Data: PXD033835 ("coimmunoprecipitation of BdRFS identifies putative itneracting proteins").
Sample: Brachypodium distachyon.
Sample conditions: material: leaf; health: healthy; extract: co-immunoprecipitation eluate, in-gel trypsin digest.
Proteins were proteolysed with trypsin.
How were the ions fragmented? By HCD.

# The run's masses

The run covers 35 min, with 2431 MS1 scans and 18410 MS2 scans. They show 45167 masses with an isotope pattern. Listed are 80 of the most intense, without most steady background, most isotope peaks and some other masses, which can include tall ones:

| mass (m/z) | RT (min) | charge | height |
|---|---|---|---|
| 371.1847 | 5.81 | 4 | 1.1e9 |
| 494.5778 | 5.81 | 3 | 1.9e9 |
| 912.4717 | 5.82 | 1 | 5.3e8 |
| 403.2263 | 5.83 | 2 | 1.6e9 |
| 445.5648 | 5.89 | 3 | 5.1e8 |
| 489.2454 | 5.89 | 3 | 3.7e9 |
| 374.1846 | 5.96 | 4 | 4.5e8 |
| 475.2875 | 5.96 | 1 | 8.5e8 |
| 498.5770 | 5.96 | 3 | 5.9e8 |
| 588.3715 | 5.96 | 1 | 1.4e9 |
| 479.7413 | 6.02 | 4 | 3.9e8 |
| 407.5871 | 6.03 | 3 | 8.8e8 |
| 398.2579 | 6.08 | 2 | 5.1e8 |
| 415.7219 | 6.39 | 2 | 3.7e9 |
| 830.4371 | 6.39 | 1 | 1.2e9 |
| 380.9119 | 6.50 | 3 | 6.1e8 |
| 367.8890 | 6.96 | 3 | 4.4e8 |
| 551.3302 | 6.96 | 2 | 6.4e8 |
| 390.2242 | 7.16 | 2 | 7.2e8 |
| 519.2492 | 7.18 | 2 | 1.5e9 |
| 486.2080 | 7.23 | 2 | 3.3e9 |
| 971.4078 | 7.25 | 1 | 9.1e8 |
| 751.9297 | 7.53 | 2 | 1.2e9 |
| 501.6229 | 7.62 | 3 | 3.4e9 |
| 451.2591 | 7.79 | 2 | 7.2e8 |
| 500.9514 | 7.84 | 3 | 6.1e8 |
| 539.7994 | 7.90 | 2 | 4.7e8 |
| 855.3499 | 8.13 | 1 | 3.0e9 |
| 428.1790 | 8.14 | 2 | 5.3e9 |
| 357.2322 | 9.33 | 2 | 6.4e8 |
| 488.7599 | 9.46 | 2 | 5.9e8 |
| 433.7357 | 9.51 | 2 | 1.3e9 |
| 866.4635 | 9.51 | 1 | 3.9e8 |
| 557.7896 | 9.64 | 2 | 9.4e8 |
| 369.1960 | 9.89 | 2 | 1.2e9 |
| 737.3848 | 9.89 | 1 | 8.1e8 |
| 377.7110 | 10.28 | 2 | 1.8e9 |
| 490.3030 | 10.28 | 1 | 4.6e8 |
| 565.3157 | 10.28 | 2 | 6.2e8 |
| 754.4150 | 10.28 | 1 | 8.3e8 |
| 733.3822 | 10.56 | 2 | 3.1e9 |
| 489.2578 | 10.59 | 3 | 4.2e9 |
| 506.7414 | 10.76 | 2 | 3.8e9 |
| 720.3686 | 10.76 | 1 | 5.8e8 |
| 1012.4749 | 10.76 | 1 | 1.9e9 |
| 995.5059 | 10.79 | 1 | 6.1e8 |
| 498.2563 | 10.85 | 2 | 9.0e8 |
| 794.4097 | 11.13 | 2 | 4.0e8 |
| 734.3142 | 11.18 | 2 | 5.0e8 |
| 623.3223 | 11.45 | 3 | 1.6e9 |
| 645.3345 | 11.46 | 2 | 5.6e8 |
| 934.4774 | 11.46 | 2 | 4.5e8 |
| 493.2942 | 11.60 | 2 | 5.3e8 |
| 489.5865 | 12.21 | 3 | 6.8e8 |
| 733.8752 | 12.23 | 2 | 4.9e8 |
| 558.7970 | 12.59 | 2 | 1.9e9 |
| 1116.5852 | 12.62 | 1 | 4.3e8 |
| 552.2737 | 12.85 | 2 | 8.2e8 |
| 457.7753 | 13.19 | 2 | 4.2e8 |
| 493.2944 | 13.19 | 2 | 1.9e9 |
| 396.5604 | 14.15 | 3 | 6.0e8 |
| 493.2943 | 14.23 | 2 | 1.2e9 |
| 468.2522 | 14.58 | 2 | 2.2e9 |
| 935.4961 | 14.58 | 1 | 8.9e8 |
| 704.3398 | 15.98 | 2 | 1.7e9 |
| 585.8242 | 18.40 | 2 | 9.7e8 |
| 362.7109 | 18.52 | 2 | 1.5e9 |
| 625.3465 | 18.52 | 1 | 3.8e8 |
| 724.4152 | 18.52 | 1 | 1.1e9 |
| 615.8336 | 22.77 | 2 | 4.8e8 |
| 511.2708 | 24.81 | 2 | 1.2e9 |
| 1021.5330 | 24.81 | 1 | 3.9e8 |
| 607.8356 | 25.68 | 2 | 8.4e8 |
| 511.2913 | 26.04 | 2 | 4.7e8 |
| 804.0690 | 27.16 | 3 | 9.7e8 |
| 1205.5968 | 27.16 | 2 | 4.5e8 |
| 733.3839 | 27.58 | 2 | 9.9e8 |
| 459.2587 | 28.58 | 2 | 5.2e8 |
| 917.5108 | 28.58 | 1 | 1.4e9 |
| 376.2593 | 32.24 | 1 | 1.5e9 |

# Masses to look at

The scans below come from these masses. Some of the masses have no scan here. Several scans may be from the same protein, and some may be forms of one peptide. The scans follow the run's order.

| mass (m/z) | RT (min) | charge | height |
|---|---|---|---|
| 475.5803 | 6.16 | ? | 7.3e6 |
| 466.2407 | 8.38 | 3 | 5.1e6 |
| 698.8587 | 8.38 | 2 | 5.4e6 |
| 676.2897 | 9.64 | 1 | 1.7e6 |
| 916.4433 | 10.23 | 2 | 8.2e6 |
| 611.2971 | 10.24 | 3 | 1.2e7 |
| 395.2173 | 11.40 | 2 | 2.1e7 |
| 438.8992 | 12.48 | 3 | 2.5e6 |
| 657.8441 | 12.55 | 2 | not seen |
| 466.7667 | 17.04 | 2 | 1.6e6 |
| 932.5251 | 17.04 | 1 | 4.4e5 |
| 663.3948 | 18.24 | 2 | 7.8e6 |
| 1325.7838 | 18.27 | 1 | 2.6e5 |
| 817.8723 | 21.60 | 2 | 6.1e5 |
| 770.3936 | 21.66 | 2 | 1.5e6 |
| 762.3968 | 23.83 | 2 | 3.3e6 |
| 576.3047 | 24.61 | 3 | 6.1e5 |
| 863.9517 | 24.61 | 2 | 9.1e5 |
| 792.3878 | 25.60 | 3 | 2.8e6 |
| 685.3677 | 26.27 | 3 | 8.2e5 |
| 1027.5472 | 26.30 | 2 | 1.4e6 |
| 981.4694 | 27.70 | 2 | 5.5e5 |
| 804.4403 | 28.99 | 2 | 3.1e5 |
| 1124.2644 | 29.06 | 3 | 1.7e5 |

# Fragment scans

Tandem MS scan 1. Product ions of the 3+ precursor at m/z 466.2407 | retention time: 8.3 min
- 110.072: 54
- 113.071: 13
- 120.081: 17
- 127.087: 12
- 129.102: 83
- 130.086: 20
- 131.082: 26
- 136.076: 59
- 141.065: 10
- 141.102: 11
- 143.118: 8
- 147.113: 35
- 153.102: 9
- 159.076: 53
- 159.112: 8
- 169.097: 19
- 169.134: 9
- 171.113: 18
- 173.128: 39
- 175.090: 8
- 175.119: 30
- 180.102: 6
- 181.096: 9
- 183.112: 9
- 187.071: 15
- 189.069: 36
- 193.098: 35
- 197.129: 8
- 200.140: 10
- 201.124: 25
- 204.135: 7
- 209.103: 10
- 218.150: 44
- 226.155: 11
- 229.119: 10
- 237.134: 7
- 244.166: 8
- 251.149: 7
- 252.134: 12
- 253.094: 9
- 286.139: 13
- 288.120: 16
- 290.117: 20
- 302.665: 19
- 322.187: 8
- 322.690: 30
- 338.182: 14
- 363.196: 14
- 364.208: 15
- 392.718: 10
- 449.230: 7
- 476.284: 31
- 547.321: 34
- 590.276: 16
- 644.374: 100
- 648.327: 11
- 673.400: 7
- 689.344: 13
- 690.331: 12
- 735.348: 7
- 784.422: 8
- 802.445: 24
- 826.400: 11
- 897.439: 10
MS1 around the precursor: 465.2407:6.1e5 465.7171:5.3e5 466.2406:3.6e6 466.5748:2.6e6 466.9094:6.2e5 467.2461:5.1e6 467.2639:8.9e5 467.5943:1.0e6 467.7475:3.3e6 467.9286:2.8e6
Ions assigned:
y1	147.113
y2	218.150
y6	590.276
y7	689.344
y8	826.400
y9	897.439
y9²⁺	449.230
y13²⁺	648.327
b2	159.076
b3	288.120
y1-H2O	129.102
y1-NH3	130.086
y2-H2O	200.140
y2-NH3	201.124
b2-H2O	141.065
a2	131.082
int GEV	286.139
int IAH	322.187
imm H	110.072
Call: TGEVIAHVAEGDAK
P(correct): 99%
Lower-ranked matches: none

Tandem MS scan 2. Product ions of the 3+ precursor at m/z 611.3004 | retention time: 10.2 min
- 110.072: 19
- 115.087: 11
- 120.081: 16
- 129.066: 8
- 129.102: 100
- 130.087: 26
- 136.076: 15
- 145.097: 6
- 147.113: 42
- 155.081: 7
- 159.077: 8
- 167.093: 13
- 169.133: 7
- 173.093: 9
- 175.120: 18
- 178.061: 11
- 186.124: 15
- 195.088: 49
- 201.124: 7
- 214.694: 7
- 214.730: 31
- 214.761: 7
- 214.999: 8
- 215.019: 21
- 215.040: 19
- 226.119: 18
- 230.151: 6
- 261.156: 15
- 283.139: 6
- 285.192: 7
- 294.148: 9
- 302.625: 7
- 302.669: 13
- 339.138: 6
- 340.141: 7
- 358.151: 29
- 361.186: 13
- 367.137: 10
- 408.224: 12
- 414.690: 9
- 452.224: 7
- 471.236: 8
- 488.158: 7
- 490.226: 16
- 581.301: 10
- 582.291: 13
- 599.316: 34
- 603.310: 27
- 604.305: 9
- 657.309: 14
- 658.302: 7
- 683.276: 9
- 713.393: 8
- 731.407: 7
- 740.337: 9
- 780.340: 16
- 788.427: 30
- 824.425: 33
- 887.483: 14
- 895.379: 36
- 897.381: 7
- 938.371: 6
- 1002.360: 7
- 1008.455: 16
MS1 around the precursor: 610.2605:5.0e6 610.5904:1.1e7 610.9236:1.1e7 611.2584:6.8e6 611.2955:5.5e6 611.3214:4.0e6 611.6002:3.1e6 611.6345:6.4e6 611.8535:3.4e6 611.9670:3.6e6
Ions assigned:
y1	147.113
y2	261.156
y3	408.224
y7	895.379
y8	1008.455
b2	186.124
b3	285.192
b6	599.316
b8	824.425
y1-H2O	129.102
y1-NH3	130.087
b6-H2O	581.301
b6-NH3	582.291
int QGP	283.139
imm F	120.081
Call: KGVEQGPQIDDEQFNK
P(correct): 99%
Lower-ranked matches: none

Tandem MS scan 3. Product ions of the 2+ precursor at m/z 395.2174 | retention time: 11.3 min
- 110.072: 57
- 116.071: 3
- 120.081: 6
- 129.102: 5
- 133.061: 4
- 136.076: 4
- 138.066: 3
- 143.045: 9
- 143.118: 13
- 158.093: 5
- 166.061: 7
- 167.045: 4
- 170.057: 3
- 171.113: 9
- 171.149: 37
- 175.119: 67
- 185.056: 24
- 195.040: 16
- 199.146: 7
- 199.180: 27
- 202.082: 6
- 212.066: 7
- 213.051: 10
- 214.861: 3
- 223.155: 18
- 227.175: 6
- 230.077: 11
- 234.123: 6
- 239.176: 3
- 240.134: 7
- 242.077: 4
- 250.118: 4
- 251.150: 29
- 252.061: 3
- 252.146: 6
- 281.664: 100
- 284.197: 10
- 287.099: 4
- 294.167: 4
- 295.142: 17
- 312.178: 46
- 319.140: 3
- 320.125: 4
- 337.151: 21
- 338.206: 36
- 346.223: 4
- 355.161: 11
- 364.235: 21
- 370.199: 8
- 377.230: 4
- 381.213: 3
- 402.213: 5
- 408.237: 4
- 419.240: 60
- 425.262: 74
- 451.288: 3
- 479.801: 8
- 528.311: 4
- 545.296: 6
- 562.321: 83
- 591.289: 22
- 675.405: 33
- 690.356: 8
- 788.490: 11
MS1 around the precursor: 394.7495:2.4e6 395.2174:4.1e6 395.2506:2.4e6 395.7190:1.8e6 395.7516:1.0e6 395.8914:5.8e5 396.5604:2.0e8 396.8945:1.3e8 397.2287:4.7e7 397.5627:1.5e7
Ions assigned: no assignments
Call: no confident match

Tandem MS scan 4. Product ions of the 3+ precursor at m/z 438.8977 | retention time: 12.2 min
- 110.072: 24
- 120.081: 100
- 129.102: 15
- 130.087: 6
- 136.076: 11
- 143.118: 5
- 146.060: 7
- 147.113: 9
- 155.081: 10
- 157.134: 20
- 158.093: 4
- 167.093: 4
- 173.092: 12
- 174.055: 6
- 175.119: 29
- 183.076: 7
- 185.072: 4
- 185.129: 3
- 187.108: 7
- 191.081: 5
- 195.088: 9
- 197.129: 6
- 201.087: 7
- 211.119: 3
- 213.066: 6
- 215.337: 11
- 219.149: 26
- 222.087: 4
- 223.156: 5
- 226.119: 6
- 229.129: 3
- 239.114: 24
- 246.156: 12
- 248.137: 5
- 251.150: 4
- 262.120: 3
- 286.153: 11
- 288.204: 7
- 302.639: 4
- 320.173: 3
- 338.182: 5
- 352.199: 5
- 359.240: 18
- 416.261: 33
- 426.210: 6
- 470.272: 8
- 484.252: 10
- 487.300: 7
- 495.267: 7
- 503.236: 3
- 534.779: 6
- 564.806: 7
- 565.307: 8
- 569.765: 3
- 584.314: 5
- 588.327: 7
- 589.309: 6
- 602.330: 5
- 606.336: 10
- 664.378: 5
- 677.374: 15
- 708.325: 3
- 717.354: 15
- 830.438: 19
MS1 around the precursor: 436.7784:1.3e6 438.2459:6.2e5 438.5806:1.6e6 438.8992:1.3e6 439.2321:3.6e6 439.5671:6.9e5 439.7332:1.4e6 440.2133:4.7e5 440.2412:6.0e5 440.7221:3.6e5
Ions assigned:
y1	175.119
y2	288.204
y3	359.240
y4	487.300
y5	602.330
y6	717.354
y7	830.438
y8²⁺	484.252
y9²⁺	534.779
y10²⁺	584.314
y1-NH3	158.093
y4-NH3	470.272
a2	219.149
int AI-CO	157.134
int AI	185.129
int TH-CO	211.119
int HI-CO	223.156
int TH	239.114
int HI	251.150
int VTH-H2O	320.173
int VTH	338.182
int THI	352.199
imm H	110.072
imm F	120.081
Call: FVTHIDDQAIR
P(correct): 99%
Lower-ranked matches: none

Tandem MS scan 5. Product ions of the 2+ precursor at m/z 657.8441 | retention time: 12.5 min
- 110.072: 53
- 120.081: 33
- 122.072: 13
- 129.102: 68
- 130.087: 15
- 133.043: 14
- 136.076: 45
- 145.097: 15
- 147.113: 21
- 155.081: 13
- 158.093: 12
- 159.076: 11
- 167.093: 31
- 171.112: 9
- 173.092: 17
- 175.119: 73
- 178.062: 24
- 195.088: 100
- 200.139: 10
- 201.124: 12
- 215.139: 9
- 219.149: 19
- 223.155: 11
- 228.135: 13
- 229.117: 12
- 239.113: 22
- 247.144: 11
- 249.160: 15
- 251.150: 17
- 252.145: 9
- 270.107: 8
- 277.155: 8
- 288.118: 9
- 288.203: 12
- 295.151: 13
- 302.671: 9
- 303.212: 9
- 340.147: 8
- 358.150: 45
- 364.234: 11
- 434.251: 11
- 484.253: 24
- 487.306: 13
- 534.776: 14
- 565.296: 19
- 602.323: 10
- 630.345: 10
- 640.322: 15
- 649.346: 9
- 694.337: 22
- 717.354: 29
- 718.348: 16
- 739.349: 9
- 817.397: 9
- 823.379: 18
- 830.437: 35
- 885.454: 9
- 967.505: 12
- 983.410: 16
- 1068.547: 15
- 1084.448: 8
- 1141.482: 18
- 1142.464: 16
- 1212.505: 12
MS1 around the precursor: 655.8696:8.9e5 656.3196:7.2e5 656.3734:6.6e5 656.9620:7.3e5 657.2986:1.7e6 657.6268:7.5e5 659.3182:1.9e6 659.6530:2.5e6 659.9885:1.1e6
The same neutral mass as scan 4, at another charge and at about the same time. The peaks in common include that scan's y1, y2, y4, y5, y6, y7, y8²⁺ and y9²⁺.
Ions assigned:
y1	175.119
y2	288.203
y4	487.306
y5	602.323
y6	717.354
y7	830.437
y8	967.505
y8²⁺	484.253
y9	1068.547
y9²⁺	534.776
b2	247.144
y1-NH3	158.093
a2	219.149
imm H	110.072
imm F	120.081
Call: FVTHIDDQAIR
P(correct): 99%
Lower-ranked matches: none

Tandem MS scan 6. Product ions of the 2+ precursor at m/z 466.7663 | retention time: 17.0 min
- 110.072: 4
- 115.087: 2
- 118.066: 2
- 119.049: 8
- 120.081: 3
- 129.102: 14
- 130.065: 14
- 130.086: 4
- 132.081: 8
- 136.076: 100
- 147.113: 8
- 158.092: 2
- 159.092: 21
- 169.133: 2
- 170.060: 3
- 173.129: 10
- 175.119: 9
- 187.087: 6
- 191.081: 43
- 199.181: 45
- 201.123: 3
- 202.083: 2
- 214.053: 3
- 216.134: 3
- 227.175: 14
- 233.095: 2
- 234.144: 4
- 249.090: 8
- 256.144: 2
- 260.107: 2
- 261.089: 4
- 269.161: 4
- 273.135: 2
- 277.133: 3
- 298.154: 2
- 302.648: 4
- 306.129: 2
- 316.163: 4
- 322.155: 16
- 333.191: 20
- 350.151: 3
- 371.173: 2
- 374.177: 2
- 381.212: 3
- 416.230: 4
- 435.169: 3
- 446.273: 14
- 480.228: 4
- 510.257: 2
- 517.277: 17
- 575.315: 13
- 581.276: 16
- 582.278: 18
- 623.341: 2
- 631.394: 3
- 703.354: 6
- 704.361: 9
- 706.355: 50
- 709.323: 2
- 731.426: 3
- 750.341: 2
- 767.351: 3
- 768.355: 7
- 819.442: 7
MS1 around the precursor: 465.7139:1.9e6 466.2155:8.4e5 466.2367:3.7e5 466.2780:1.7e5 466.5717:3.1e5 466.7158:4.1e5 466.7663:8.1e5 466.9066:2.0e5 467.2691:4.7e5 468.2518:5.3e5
Ions assigned:
y1	175.119
y3	333.191
y4	446.273
y5	575.315
y6	706.355
y7	819.442
b2	227.175
y1-NH3	158.092
y3-NH3	316.163
a2	199.181
int IME	374.177
Call: IIMELSAR
P(correct): 99%
Lower-ranked matches: none

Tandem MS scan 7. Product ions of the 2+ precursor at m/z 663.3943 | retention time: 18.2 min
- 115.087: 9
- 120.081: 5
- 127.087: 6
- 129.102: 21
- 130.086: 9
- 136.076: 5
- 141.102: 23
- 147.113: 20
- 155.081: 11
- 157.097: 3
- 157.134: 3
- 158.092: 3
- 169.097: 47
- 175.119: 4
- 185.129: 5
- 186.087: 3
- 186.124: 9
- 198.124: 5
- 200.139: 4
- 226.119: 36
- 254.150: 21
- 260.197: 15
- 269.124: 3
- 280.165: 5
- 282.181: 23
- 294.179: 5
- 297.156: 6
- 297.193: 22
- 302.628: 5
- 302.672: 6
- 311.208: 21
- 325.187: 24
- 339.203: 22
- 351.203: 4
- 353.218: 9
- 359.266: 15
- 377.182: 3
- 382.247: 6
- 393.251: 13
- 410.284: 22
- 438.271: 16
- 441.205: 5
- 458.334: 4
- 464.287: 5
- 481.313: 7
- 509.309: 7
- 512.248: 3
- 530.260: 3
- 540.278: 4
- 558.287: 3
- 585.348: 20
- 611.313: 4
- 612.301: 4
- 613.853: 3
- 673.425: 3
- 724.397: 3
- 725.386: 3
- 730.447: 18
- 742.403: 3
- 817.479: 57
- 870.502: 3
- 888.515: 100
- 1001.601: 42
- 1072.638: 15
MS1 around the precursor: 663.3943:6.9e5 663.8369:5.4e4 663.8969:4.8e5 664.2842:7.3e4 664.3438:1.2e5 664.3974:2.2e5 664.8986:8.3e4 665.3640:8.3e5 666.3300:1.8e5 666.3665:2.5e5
Ions assigned:
y1	147.113
y2	260.197
y3	359.266
y4	458.334
y6	673.425
y7	730.447
y8	817.479
y9	888.515
y10	1001.601
y11	1072.638
y12²⁺	585.348
b2	157.097
b3	254.150
b4	325.187
b5	438.271
b6	509.309
y1-NH3	130.086
y9-H2O	870.502
a2	129.102
a4	297.193
a6	481.313
int GP-CO	127.087
int PA-CO	141.102
int GP	155.081
int AL-CO	157.134
int PA	169.097
int AL	185.129
int GPA	226.119
int PAL	282.181
int GPAL	339.203
int PALA	353.218
Call: VGPALASGNTVVLK
P(correct): 99%
Lower-ranked matches: none

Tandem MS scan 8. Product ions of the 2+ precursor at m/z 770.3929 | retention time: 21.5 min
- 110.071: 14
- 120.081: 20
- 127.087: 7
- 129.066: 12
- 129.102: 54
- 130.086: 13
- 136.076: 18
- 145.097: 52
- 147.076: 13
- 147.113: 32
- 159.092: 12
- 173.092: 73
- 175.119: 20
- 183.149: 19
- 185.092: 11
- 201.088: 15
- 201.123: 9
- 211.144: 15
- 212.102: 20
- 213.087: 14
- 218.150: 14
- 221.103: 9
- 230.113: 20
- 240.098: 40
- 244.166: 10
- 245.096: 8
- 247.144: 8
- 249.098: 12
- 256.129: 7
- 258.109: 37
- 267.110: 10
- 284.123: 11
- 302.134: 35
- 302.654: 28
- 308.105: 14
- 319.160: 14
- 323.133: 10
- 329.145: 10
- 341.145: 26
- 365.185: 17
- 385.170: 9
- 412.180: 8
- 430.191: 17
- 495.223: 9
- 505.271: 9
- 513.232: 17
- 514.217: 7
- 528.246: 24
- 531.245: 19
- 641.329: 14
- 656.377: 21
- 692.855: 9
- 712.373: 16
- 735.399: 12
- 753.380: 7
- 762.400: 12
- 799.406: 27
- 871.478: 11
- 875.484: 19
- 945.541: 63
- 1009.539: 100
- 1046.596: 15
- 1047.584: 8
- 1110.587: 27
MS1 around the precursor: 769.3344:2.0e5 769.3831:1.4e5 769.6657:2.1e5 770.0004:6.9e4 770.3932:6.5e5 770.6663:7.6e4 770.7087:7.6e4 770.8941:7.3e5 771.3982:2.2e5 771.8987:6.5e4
Ions assigned:
y1	147.113
y2	218.150
y3	365.185
y4	528.246
y5	641.329
y6	712.373
y7	799.406
y9	1009.539
y9²⁺	505.271
y10	1110.587
b2	173.092
b3	302.134
b4	430.191
b5	531.245
y1-H2O	129.102
y1-NH3	130.086
y2-NH3	201.123
y7-CH4SO	735.399
y9-CH4SO	945.541
b3-H2O	284.123
b4-H2O	412.180
b5-H2O	513.232
b5-NH3	514.217
a2	145.097
int PL-CO	183.149
int AE	201.088
int PL	211.144
int QT-H2O	212.102
int QT	230.113
int EQ-H2O	240.098
int EQ	258.109
int AEQ	329.145
int ALYM[+15.9949]	495.223
imm Y	136.076
Call: TAEQTPLSALYM[+15.9949]AK
P(correct): 99%
Lower-ranked matches: none

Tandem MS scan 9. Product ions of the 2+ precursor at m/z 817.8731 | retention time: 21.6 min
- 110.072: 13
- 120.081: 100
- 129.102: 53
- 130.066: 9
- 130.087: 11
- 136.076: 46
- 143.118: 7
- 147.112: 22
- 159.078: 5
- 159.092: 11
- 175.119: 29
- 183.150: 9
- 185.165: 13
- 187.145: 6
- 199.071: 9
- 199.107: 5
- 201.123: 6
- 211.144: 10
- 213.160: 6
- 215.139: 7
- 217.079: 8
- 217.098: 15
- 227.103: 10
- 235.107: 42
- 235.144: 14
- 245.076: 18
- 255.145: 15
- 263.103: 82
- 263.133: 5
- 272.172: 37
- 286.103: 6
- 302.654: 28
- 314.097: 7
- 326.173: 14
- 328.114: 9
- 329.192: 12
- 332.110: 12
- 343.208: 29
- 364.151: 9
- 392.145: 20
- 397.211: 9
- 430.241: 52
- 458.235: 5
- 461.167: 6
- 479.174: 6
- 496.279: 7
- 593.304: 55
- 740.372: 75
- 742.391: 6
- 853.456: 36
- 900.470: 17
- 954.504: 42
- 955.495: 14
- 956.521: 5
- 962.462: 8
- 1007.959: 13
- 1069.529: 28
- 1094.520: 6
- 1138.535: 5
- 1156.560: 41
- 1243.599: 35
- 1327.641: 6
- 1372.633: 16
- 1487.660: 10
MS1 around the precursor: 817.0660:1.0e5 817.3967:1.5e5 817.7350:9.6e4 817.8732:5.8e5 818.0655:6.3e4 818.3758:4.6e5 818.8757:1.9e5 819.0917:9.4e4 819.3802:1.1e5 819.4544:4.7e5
Ions assigned:
y1	175.119
y2	272.172
y3	343.208
y4	430.241
y5	593.304
y6	740.372
y7	853.456
y8	954.504
y9	1069.529
y10	1156.560
y11	1243.599
y12	1372.633
y13	1487.660
b2	263.103
b3	392.145
b4	479.174
y2-NH3	255.145
b4-H2O	461.167
a2	235.107
a3	364.151
int SA	159.078
int TL-CO	187.145
int TL	215.139
int DE	245.076
int DES-H2O	314.097
int DES	332.110
imm F	120.081
imm Y	136.076
Call: FDESSDTLFYSAPR
P(correct): 99%
Lower-ranked matches: none

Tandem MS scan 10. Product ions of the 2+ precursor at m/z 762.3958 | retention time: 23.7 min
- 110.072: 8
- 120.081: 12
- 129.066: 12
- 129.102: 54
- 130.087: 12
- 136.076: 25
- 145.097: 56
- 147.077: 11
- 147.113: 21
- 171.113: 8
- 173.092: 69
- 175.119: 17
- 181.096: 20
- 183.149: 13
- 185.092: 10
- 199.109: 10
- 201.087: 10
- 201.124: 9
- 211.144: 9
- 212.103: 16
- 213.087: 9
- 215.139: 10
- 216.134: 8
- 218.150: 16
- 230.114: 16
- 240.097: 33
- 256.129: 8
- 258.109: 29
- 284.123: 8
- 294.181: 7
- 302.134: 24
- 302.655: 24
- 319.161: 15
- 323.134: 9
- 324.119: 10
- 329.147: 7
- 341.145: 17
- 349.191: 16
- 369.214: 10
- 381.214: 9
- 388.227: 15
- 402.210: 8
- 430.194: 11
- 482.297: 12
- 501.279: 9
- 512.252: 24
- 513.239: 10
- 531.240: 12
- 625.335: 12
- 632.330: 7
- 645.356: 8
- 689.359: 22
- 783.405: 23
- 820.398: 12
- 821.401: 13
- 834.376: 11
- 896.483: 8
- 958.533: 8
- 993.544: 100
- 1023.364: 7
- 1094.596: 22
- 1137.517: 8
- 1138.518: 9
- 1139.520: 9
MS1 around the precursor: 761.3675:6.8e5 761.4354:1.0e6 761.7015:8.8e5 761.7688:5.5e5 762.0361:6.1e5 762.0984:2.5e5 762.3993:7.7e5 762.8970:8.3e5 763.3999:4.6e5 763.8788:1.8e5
Relative to scan 8, this peptide measures about 15.99 Da lighter. Shared peaks include that scan's b2, b3, b4, b5, y1 and y2. Shifted by that mass: scan 8's y3 to 349.191, y4 to 512.252, y5 to 625.335, y7 to 783.405, y9 to 993.544.
Ions assigned:
y1	147.113
y2	218.150
y3	349.191
y4	512.252
y5	625.335
y7	783.405
y8	896.483
y9	993.544
y10	1094.596
b2	173.092
b3	302.134
b4	430.194
b5	531.240
y1-H2O	129.102
y1-NH3	130.087
y2-NH3	201.124
b3-H2O	284.123
a2	145.097
int TP-CO	171.113
int TP-H2O	181.096
int PL-CO	183.149
int TP	199.109
int AE	201.087
int PL	211.144
int QT-H2O	212.103
int QT	230.114
int EQ-H2O	240.097
int EQ	258.109
int AEQ	329.147
int PLSA	369.214
int PLSAL	482.297
int PLSALY	645.356
imm Y	136.076
Call: TAEQTPLSALYMAK
P(correct): 99%
Lower-ranked matches: none

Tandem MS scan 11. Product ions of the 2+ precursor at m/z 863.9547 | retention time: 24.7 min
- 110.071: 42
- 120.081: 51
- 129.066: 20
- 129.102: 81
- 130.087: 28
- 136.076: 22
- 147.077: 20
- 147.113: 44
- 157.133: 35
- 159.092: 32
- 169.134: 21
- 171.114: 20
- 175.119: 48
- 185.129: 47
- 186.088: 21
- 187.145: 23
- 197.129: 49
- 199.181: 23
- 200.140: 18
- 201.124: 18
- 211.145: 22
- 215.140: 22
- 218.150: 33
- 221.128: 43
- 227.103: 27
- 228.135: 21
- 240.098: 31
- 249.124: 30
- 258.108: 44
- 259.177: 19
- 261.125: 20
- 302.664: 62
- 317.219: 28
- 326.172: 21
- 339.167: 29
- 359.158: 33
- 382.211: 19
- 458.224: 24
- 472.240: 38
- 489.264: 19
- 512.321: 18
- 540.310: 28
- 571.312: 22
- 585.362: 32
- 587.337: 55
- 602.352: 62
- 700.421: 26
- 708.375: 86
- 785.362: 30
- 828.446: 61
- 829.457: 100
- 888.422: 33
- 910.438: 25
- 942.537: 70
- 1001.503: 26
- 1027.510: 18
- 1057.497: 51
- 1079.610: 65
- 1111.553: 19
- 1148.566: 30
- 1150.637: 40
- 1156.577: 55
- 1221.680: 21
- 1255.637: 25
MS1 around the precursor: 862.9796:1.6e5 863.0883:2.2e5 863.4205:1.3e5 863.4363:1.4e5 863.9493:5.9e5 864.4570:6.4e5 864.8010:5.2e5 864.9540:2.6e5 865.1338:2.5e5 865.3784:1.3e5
Ions assigned:
y1	175.119
y5	587.337
y6	700.421
y7	829.457
y8	942.537
y9	1079.610
y9²⁺	540.310
y10	1150.637
y11	1221.680
b2	249.124
b7	785.362
a2	221.128
imm H	110.071
imm F	120.081
Call: TFEQAAHIELPMIAR
P(correct): 99%
Lower-ranked matches: none

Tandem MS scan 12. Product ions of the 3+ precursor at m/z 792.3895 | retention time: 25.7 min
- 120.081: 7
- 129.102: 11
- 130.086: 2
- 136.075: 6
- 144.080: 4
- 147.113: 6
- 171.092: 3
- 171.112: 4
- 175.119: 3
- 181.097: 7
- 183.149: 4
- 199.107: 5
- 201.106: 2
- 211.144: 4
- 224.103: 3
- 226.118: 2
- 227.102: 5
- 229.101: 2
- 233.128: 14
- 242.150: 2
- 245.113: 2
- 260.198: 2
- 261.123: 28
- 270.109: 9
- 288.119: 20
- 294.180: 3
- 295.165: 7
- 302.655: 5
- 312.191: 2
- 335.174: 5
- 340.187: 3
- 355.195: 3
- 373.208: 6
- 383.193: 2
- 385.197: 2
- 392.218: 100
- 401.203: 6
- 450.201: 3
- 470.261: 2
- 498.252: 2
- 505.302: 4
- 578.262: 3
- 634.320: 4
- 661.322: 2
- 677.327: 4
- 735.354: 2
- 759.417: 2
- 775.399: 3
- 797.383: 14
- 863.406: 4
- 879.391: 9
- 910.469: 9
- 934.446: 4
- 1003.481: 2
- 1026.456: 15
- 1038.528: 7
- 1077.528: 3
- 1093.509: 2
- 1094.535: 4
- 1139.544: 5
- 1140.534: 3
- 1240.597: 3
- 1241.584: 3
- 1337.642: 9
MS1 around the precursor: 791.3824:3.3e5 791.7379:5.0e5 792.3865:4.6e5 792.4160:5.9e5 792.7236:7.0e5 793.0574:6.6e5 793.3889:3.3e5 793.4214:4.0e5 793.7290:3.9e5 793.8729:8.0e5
Ions assigned:
y1	147.113
y3	335.174
y4	450.201
y5	578.262
y6	677.327
y8	879.391
y9	1026.456
y10	1139.544
y11	1240.597
y12	1337.642
b2	171.112
b6	634.320
b7	797.383
b8	910.469
b9	1038.528
y1-H2O	129.102
y1-NH3	130.086
y2-NH3	261.123
b4-NH3²⁺	199.107
int PTI-H2O	294.180
int PTI	312.191
int PTIFSD	661.322
imm F	120.081
imm Y	136.075
Call: LGDKGYYIQPTIFSDVQDGMK
P(correct): 99%
Lower-ranked matches: none

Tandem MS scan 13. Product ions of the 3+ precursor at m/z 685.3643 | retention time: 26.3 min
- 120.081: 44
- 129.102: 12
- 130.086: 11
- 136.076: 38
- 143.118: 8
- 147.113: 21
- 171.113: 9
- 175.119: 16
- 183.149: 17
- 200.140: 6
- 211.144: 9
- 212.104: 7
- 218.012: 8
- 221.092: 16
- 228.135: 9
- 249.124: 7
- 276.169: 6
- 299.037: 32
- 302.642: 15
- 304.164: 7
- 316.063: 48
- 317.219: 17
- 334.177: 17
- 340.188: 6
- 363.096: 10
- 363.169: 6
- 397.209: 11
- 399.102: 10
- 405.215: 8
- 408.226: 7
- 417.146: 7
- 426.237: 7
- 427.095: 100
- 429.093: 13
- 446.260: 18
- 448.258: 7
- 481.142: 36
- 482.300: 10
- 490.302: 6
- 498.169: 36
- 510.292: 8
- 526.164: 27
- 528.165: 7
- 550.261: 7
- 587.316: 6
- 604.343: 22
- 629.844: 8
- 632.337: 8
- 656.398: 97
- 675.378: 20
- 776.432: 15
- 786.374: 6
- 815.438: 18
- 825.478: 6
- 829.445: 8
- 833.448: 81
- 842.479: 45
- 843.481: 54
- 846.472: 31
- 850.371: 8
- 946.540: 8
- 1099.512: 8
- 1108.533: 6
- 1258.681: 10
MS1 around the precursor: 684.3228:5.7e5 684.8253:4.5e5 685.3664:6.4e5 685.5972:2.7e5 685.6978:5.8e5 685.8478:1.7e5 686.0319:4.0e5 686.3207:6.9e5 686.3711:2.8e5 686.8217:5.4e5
Ions assigned:
y1	175.119
y2	276.169
y4	490.302
y5	604.343
y6	675.378
y7	776.432
y8	833.448
y9	946.540
b2	221.092
b3	334.177
b4	405.215
b7	632.337
b11	1108.533
y5-NH3	587.316
y8-H2O	815.438
y8-H2O²⁺	408.226
int AGV	228.135
int GVF	304.164
int FTN	363.169
imm F	120.081
imm Y	136.076
Call: YGLAAGVFTNNLGTANTLTR
P(correct): 99%
Lower-ranked matches: none

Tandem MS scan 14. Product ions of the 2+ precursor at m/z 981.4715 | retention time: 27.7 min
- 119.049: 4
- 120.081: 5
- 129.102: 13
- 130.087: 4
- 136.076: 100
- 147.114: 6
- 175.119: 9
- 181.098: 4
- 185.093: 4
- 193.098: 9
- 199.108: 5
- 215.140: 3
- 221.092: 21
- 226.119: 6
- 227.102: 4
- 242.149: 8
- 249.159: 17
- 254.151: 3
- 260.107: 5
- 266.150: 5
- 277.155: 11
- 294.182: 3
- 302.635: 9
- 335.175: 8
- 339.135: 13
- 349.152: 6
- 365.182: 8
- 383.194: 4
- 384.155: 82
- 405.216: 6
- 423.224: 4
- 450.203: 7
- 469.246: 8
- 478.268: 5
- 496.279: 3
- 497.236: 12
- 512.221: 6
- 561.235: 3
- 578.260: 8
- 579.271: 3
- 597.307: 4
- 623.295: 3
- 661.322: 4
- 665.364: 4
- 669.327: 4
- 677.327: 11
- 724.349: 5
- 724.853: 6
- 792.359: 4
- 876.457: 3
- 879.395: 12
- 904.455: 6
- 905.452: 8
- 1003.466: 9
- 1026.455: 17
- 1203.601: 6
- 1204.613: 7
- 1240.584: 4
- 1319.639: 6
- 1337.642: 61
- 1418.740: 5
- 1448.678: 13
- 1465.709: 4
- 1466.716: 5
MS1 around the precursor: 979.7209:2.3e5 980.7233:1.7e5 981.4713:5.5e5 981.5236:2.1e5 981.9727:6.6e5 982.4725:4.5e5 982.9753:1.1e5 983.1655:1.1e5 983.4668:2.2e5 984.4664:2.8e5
Relative to scan 12, this peptide measures about 413.22 Da lighter. Shared peaks include that scan's y3, y4, y5, y6, y8, y9, y11 and y12. Moved by the same mass: scan 12's b7 to 384.155 (b3 here).
Ions assigned:
y1	147.114
y3	335.175
y4	450.203
y5	578.260
y6	677.327
y7	792.359
y8	879.395
y9	1026.455
y11	1240.584
y12	1337.642
y12²⁺	669.327
y13	1465.709
b2	221.092
b3	384.155
b4	497.236
y1-H2O	129.102
y1-NH3	130.087
y5-NH3	561.235
y12-H2O	1319.639
y13-NH3	1448.678
y13-H2O²⁺	724.349
y13-NH3²⁺	724.853
a2	193.098
a4	469.246
int PT-H2O	181.098
int PT	199.108
int TI	215.140
int QP	226.119
int IQ	242.149
int YI-CO	249.159
int YI	277.155
int YIQ	405.216
int PTIFSD	661.322
imm F	120.081
imm Y	136.076
y13 M+1	1466.716
Call: GYYIQPTIFSDVQDGMK
P(correct): 99%
Lower-ranked matches: none

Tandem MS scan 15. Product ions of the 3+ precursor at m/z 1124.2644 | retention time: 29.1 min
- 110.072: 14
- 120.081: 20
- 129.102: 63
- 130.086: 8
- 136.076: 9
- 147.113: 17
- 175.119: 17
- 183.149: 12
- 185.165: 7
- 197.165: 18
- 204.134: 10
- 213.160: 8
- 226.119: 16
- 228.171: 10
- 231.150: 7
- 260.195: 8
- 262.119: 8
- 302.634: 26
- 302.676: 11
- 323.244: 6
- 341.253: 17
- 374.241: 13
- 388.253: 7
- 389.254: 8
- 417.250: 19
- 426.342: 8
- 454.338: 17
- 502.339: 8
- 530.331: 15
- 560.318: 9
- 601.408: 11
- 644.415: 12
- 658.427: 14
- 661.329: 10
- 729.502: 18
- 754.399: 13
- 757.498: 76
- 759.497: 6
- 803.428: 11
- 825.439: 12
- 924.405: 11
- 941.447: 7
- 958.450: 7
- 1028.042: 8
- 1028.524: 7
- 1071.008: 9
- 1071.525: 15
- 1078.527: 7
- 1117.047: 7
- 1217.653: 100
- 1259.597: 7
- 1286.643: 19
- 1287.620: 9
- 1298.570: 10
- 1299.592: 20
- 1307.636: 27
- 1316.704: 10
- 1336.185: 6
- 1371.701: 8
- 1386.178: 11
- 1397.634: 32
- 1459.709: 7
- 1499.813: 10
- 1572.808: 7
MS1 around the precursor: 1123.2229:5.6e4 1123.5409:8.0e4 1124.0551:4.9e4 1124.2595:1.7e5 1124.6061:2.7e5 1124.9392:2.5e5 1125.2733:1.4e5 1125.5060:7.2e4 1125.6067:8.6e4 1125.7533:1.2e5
Ions assigned:
y1	147.113
y2	260.195
y3	388.253
y7	803.428
y11	1217.653
y12	1316.704
y19²⁺	1071.008
y24²⁺	1307.636
b2	228.171
b3	341.253
b4	454.338
b5	601.408
b6	658.427
b7	757.498
b19²⁺	1028.042
y1-H2O	129.102
y1-NH3	130.086
b3-H2O	323.244
a4	426.342
a7	729.502
int VI-CO	185.165
int VI	213.160
int PGA	226.119
int ILF	374.241
int LFGV	417.250
imm H	110.072
imm F	120.081
Call: KVILFGVPGAFTPTC[+57.0215]SNQHVPGFISQAEQLK
P(correct): 90%
Lower-ranked matches: none

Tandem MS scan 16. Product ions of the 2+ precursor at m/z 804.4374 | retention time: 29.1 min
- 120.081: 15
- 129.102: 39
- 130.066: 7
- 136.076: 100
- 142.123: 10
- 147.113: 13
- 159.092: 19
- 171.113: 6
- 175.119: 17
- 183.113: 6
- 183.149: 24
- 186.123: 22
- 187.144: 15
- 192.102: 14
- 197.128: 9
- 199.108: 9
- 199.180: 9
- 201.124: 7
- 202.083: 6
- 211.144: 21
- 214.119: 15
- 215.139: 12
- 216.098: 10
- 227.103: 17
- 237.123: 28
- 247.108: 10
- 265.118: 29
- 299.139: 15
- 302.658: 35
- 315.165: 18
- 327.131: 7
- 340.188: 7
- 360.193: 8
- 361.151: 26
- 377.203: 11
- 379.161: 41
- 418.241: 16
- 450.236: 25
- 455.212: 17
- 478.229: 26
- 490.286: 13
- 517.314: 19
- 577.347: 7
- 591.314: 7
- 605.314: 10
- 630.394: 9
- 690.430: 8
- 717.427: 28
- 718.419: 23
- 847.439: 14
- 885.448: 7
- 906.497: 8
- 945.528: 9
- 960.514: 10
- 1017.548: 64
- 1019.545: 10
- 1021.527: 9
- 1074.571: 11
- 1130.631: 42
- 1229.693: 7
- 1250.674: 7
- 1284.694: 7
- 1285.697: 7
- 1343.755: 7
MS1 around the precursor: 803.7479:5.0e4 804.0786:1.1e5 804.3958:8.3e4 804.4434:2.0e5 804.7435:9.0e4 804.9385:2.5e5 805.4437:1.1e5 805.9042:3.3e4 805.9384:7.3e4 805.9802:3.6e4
Ions assigned:
y1	147.113
y3	377.203
y4	490.286
y5	605.314
y7	847.439
y9	1017.548
y10	1130.631
y11	1229.693
y12	1343.755
b2	265.118
b3	379.161
b4	478.229
b5	591.314
y1-H2O	129.102
b2-H2O	247.108
b3-H2O	361.151
a2	237.123
a4	450.236
int LG	171.113
int NV-CO	186.123
int LT-CO	187.144
int LT-H2O	197.128
int NV	214.119
int LT	215.139
int TN	216.098
int TNV	315.165
imm Y	136.076
Call: YTNVLGLELDLTEK
P(correct): 99%
Lower-ranked matches: none

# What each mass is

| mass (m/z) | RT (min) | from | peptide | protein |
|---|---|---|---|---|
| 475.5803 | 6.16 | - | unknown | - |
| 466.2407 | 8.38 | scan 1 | TGEVIAHVAEGDAK | Aldehyde dehydrogenase domain-containing protein (I1GZ41) |
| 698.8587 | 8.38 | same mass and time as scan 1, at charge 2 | TGEVIAHVAEGDAK | Aldehyde dehydrogenase domain-containing protein (I1GZ41) |
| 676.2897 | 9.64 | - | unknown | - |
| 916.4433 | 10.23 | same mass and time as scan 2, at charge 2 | KGVEQGPQIDDEQFNK | Aldehyde dehydrogenase domain-containing protein (I1GZ41) |
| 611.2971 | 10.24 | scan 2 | KGVEQGPQIDDEQFNK | Aldehyde dehydrogenase domain-containing protein (I1GZ41) |
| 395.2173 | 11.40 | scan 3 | unknown | - |
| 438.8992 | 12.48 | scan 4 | FVTHIDDQAIR | Methyltransferase type 11 domain-containing protein (I1HQW5) |
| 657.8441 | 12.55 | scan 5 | FVTHIDDQAIR | Methyltransferase type 11 domain-containing protein (I1HQW5) |
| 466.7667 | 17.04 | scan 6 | IIMELSAR | Aldehyde dehydrogenase domain-containing protein (I1GZ41) |
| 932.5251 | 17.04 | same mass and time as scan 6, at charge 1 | IIMELSAR | Aldehyde dehydrogenase domain-containing protein (I1GZ41) |
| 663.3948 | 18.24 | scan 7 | VGPALASGNTVVLK | Aldehyde dehydrogenase domain-containing protein (I1GZ41) |
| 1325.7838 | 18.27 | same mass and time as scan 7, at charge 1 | VGPALASGNTVVLK | Aldehyde dehydrogenase domain-containing protein (I1GZ41) |
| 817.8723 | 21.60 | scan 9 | FDESSDTLFYSAPR | Methyltransferase type 11 domain-containing protein (I1HQW5) |
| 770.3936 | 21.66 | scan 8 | TAEQTPLSALYM[+15.9949]AK | Aldehyde dehydrogenase domain-containing protein (I1GZ41) |
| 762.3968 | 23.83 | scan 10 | TAEQTPLSALYMAK | Aldehyde dehydrogenase domain-containing protein (I1GZ41) |
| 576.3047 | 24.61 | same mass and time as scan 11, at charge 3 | TFEQAAHIELPMIAR | Aldehyde dehydrogenase domain-containing protein (I1GZ41) |
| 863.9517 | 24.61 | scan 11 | TFEQAAHIELPMIAR | Aldehyde dehydrogenase domain-containing protein (I1GZ41) |
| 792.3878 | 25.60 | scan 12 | LGDKGYYIQPTIFSDVQDGMK | Aldehyde dehydrogenase domain-containing protein (I1GZ41) |
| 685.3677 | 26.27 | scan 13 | YGLAAGVFTNNLGTANTLTR | Aldehyde dehydrogenase domain-containing protein (I1GZ41) |
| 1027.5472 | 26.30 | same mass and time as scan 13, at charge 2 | YGLAAGVFTNNLGTANTLTR | Aldehyde dehydrogenase domain-containing protein (I1GZ41) |
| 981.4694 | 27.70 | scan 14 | GYYIQPTIFSDVQDGMK | Aldehyde dehydrogenase domain-containing protein (I1GZ41) |
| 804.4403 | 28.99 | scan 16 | YTNVLGLELDLTEK | Glutaredoxin-dependent peroxiredoxin (I1HQB6) |
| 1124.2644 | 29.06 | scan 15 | KVILFGVPGAFTPTC[+57.0215]SNQHVPGFISQAEQLK | Glutaredoxin-dependent peroxiredoxin (I1HQB6) |

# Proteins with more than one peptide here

- Scans 1, 2, 6, 7, 8, 10, 11, 12, 13 and 14: 9 peptides of Aldehyde dehydrogenase domain-containing protein (LOC100833155, I1GZ41). These scans cover residues 92-105, 160-174, 226-253, 299-306, 384-399, 421-441 and 472-491 of its 548 residues.
- Scans 4, 5 and 9: 2 peptides of Methyltransferase type 11 domain-containing protein (LOC100845800, I1HQW5). These scans cover residues 110-134 of its 310 residues.
- Scans 15 and 16: 2 peptides of Glutaredoxin-dependent peroxiredoxin (LOC100834317, I1HQB6). These scans cover residues 37-67 and 108-121 of its 162 residues.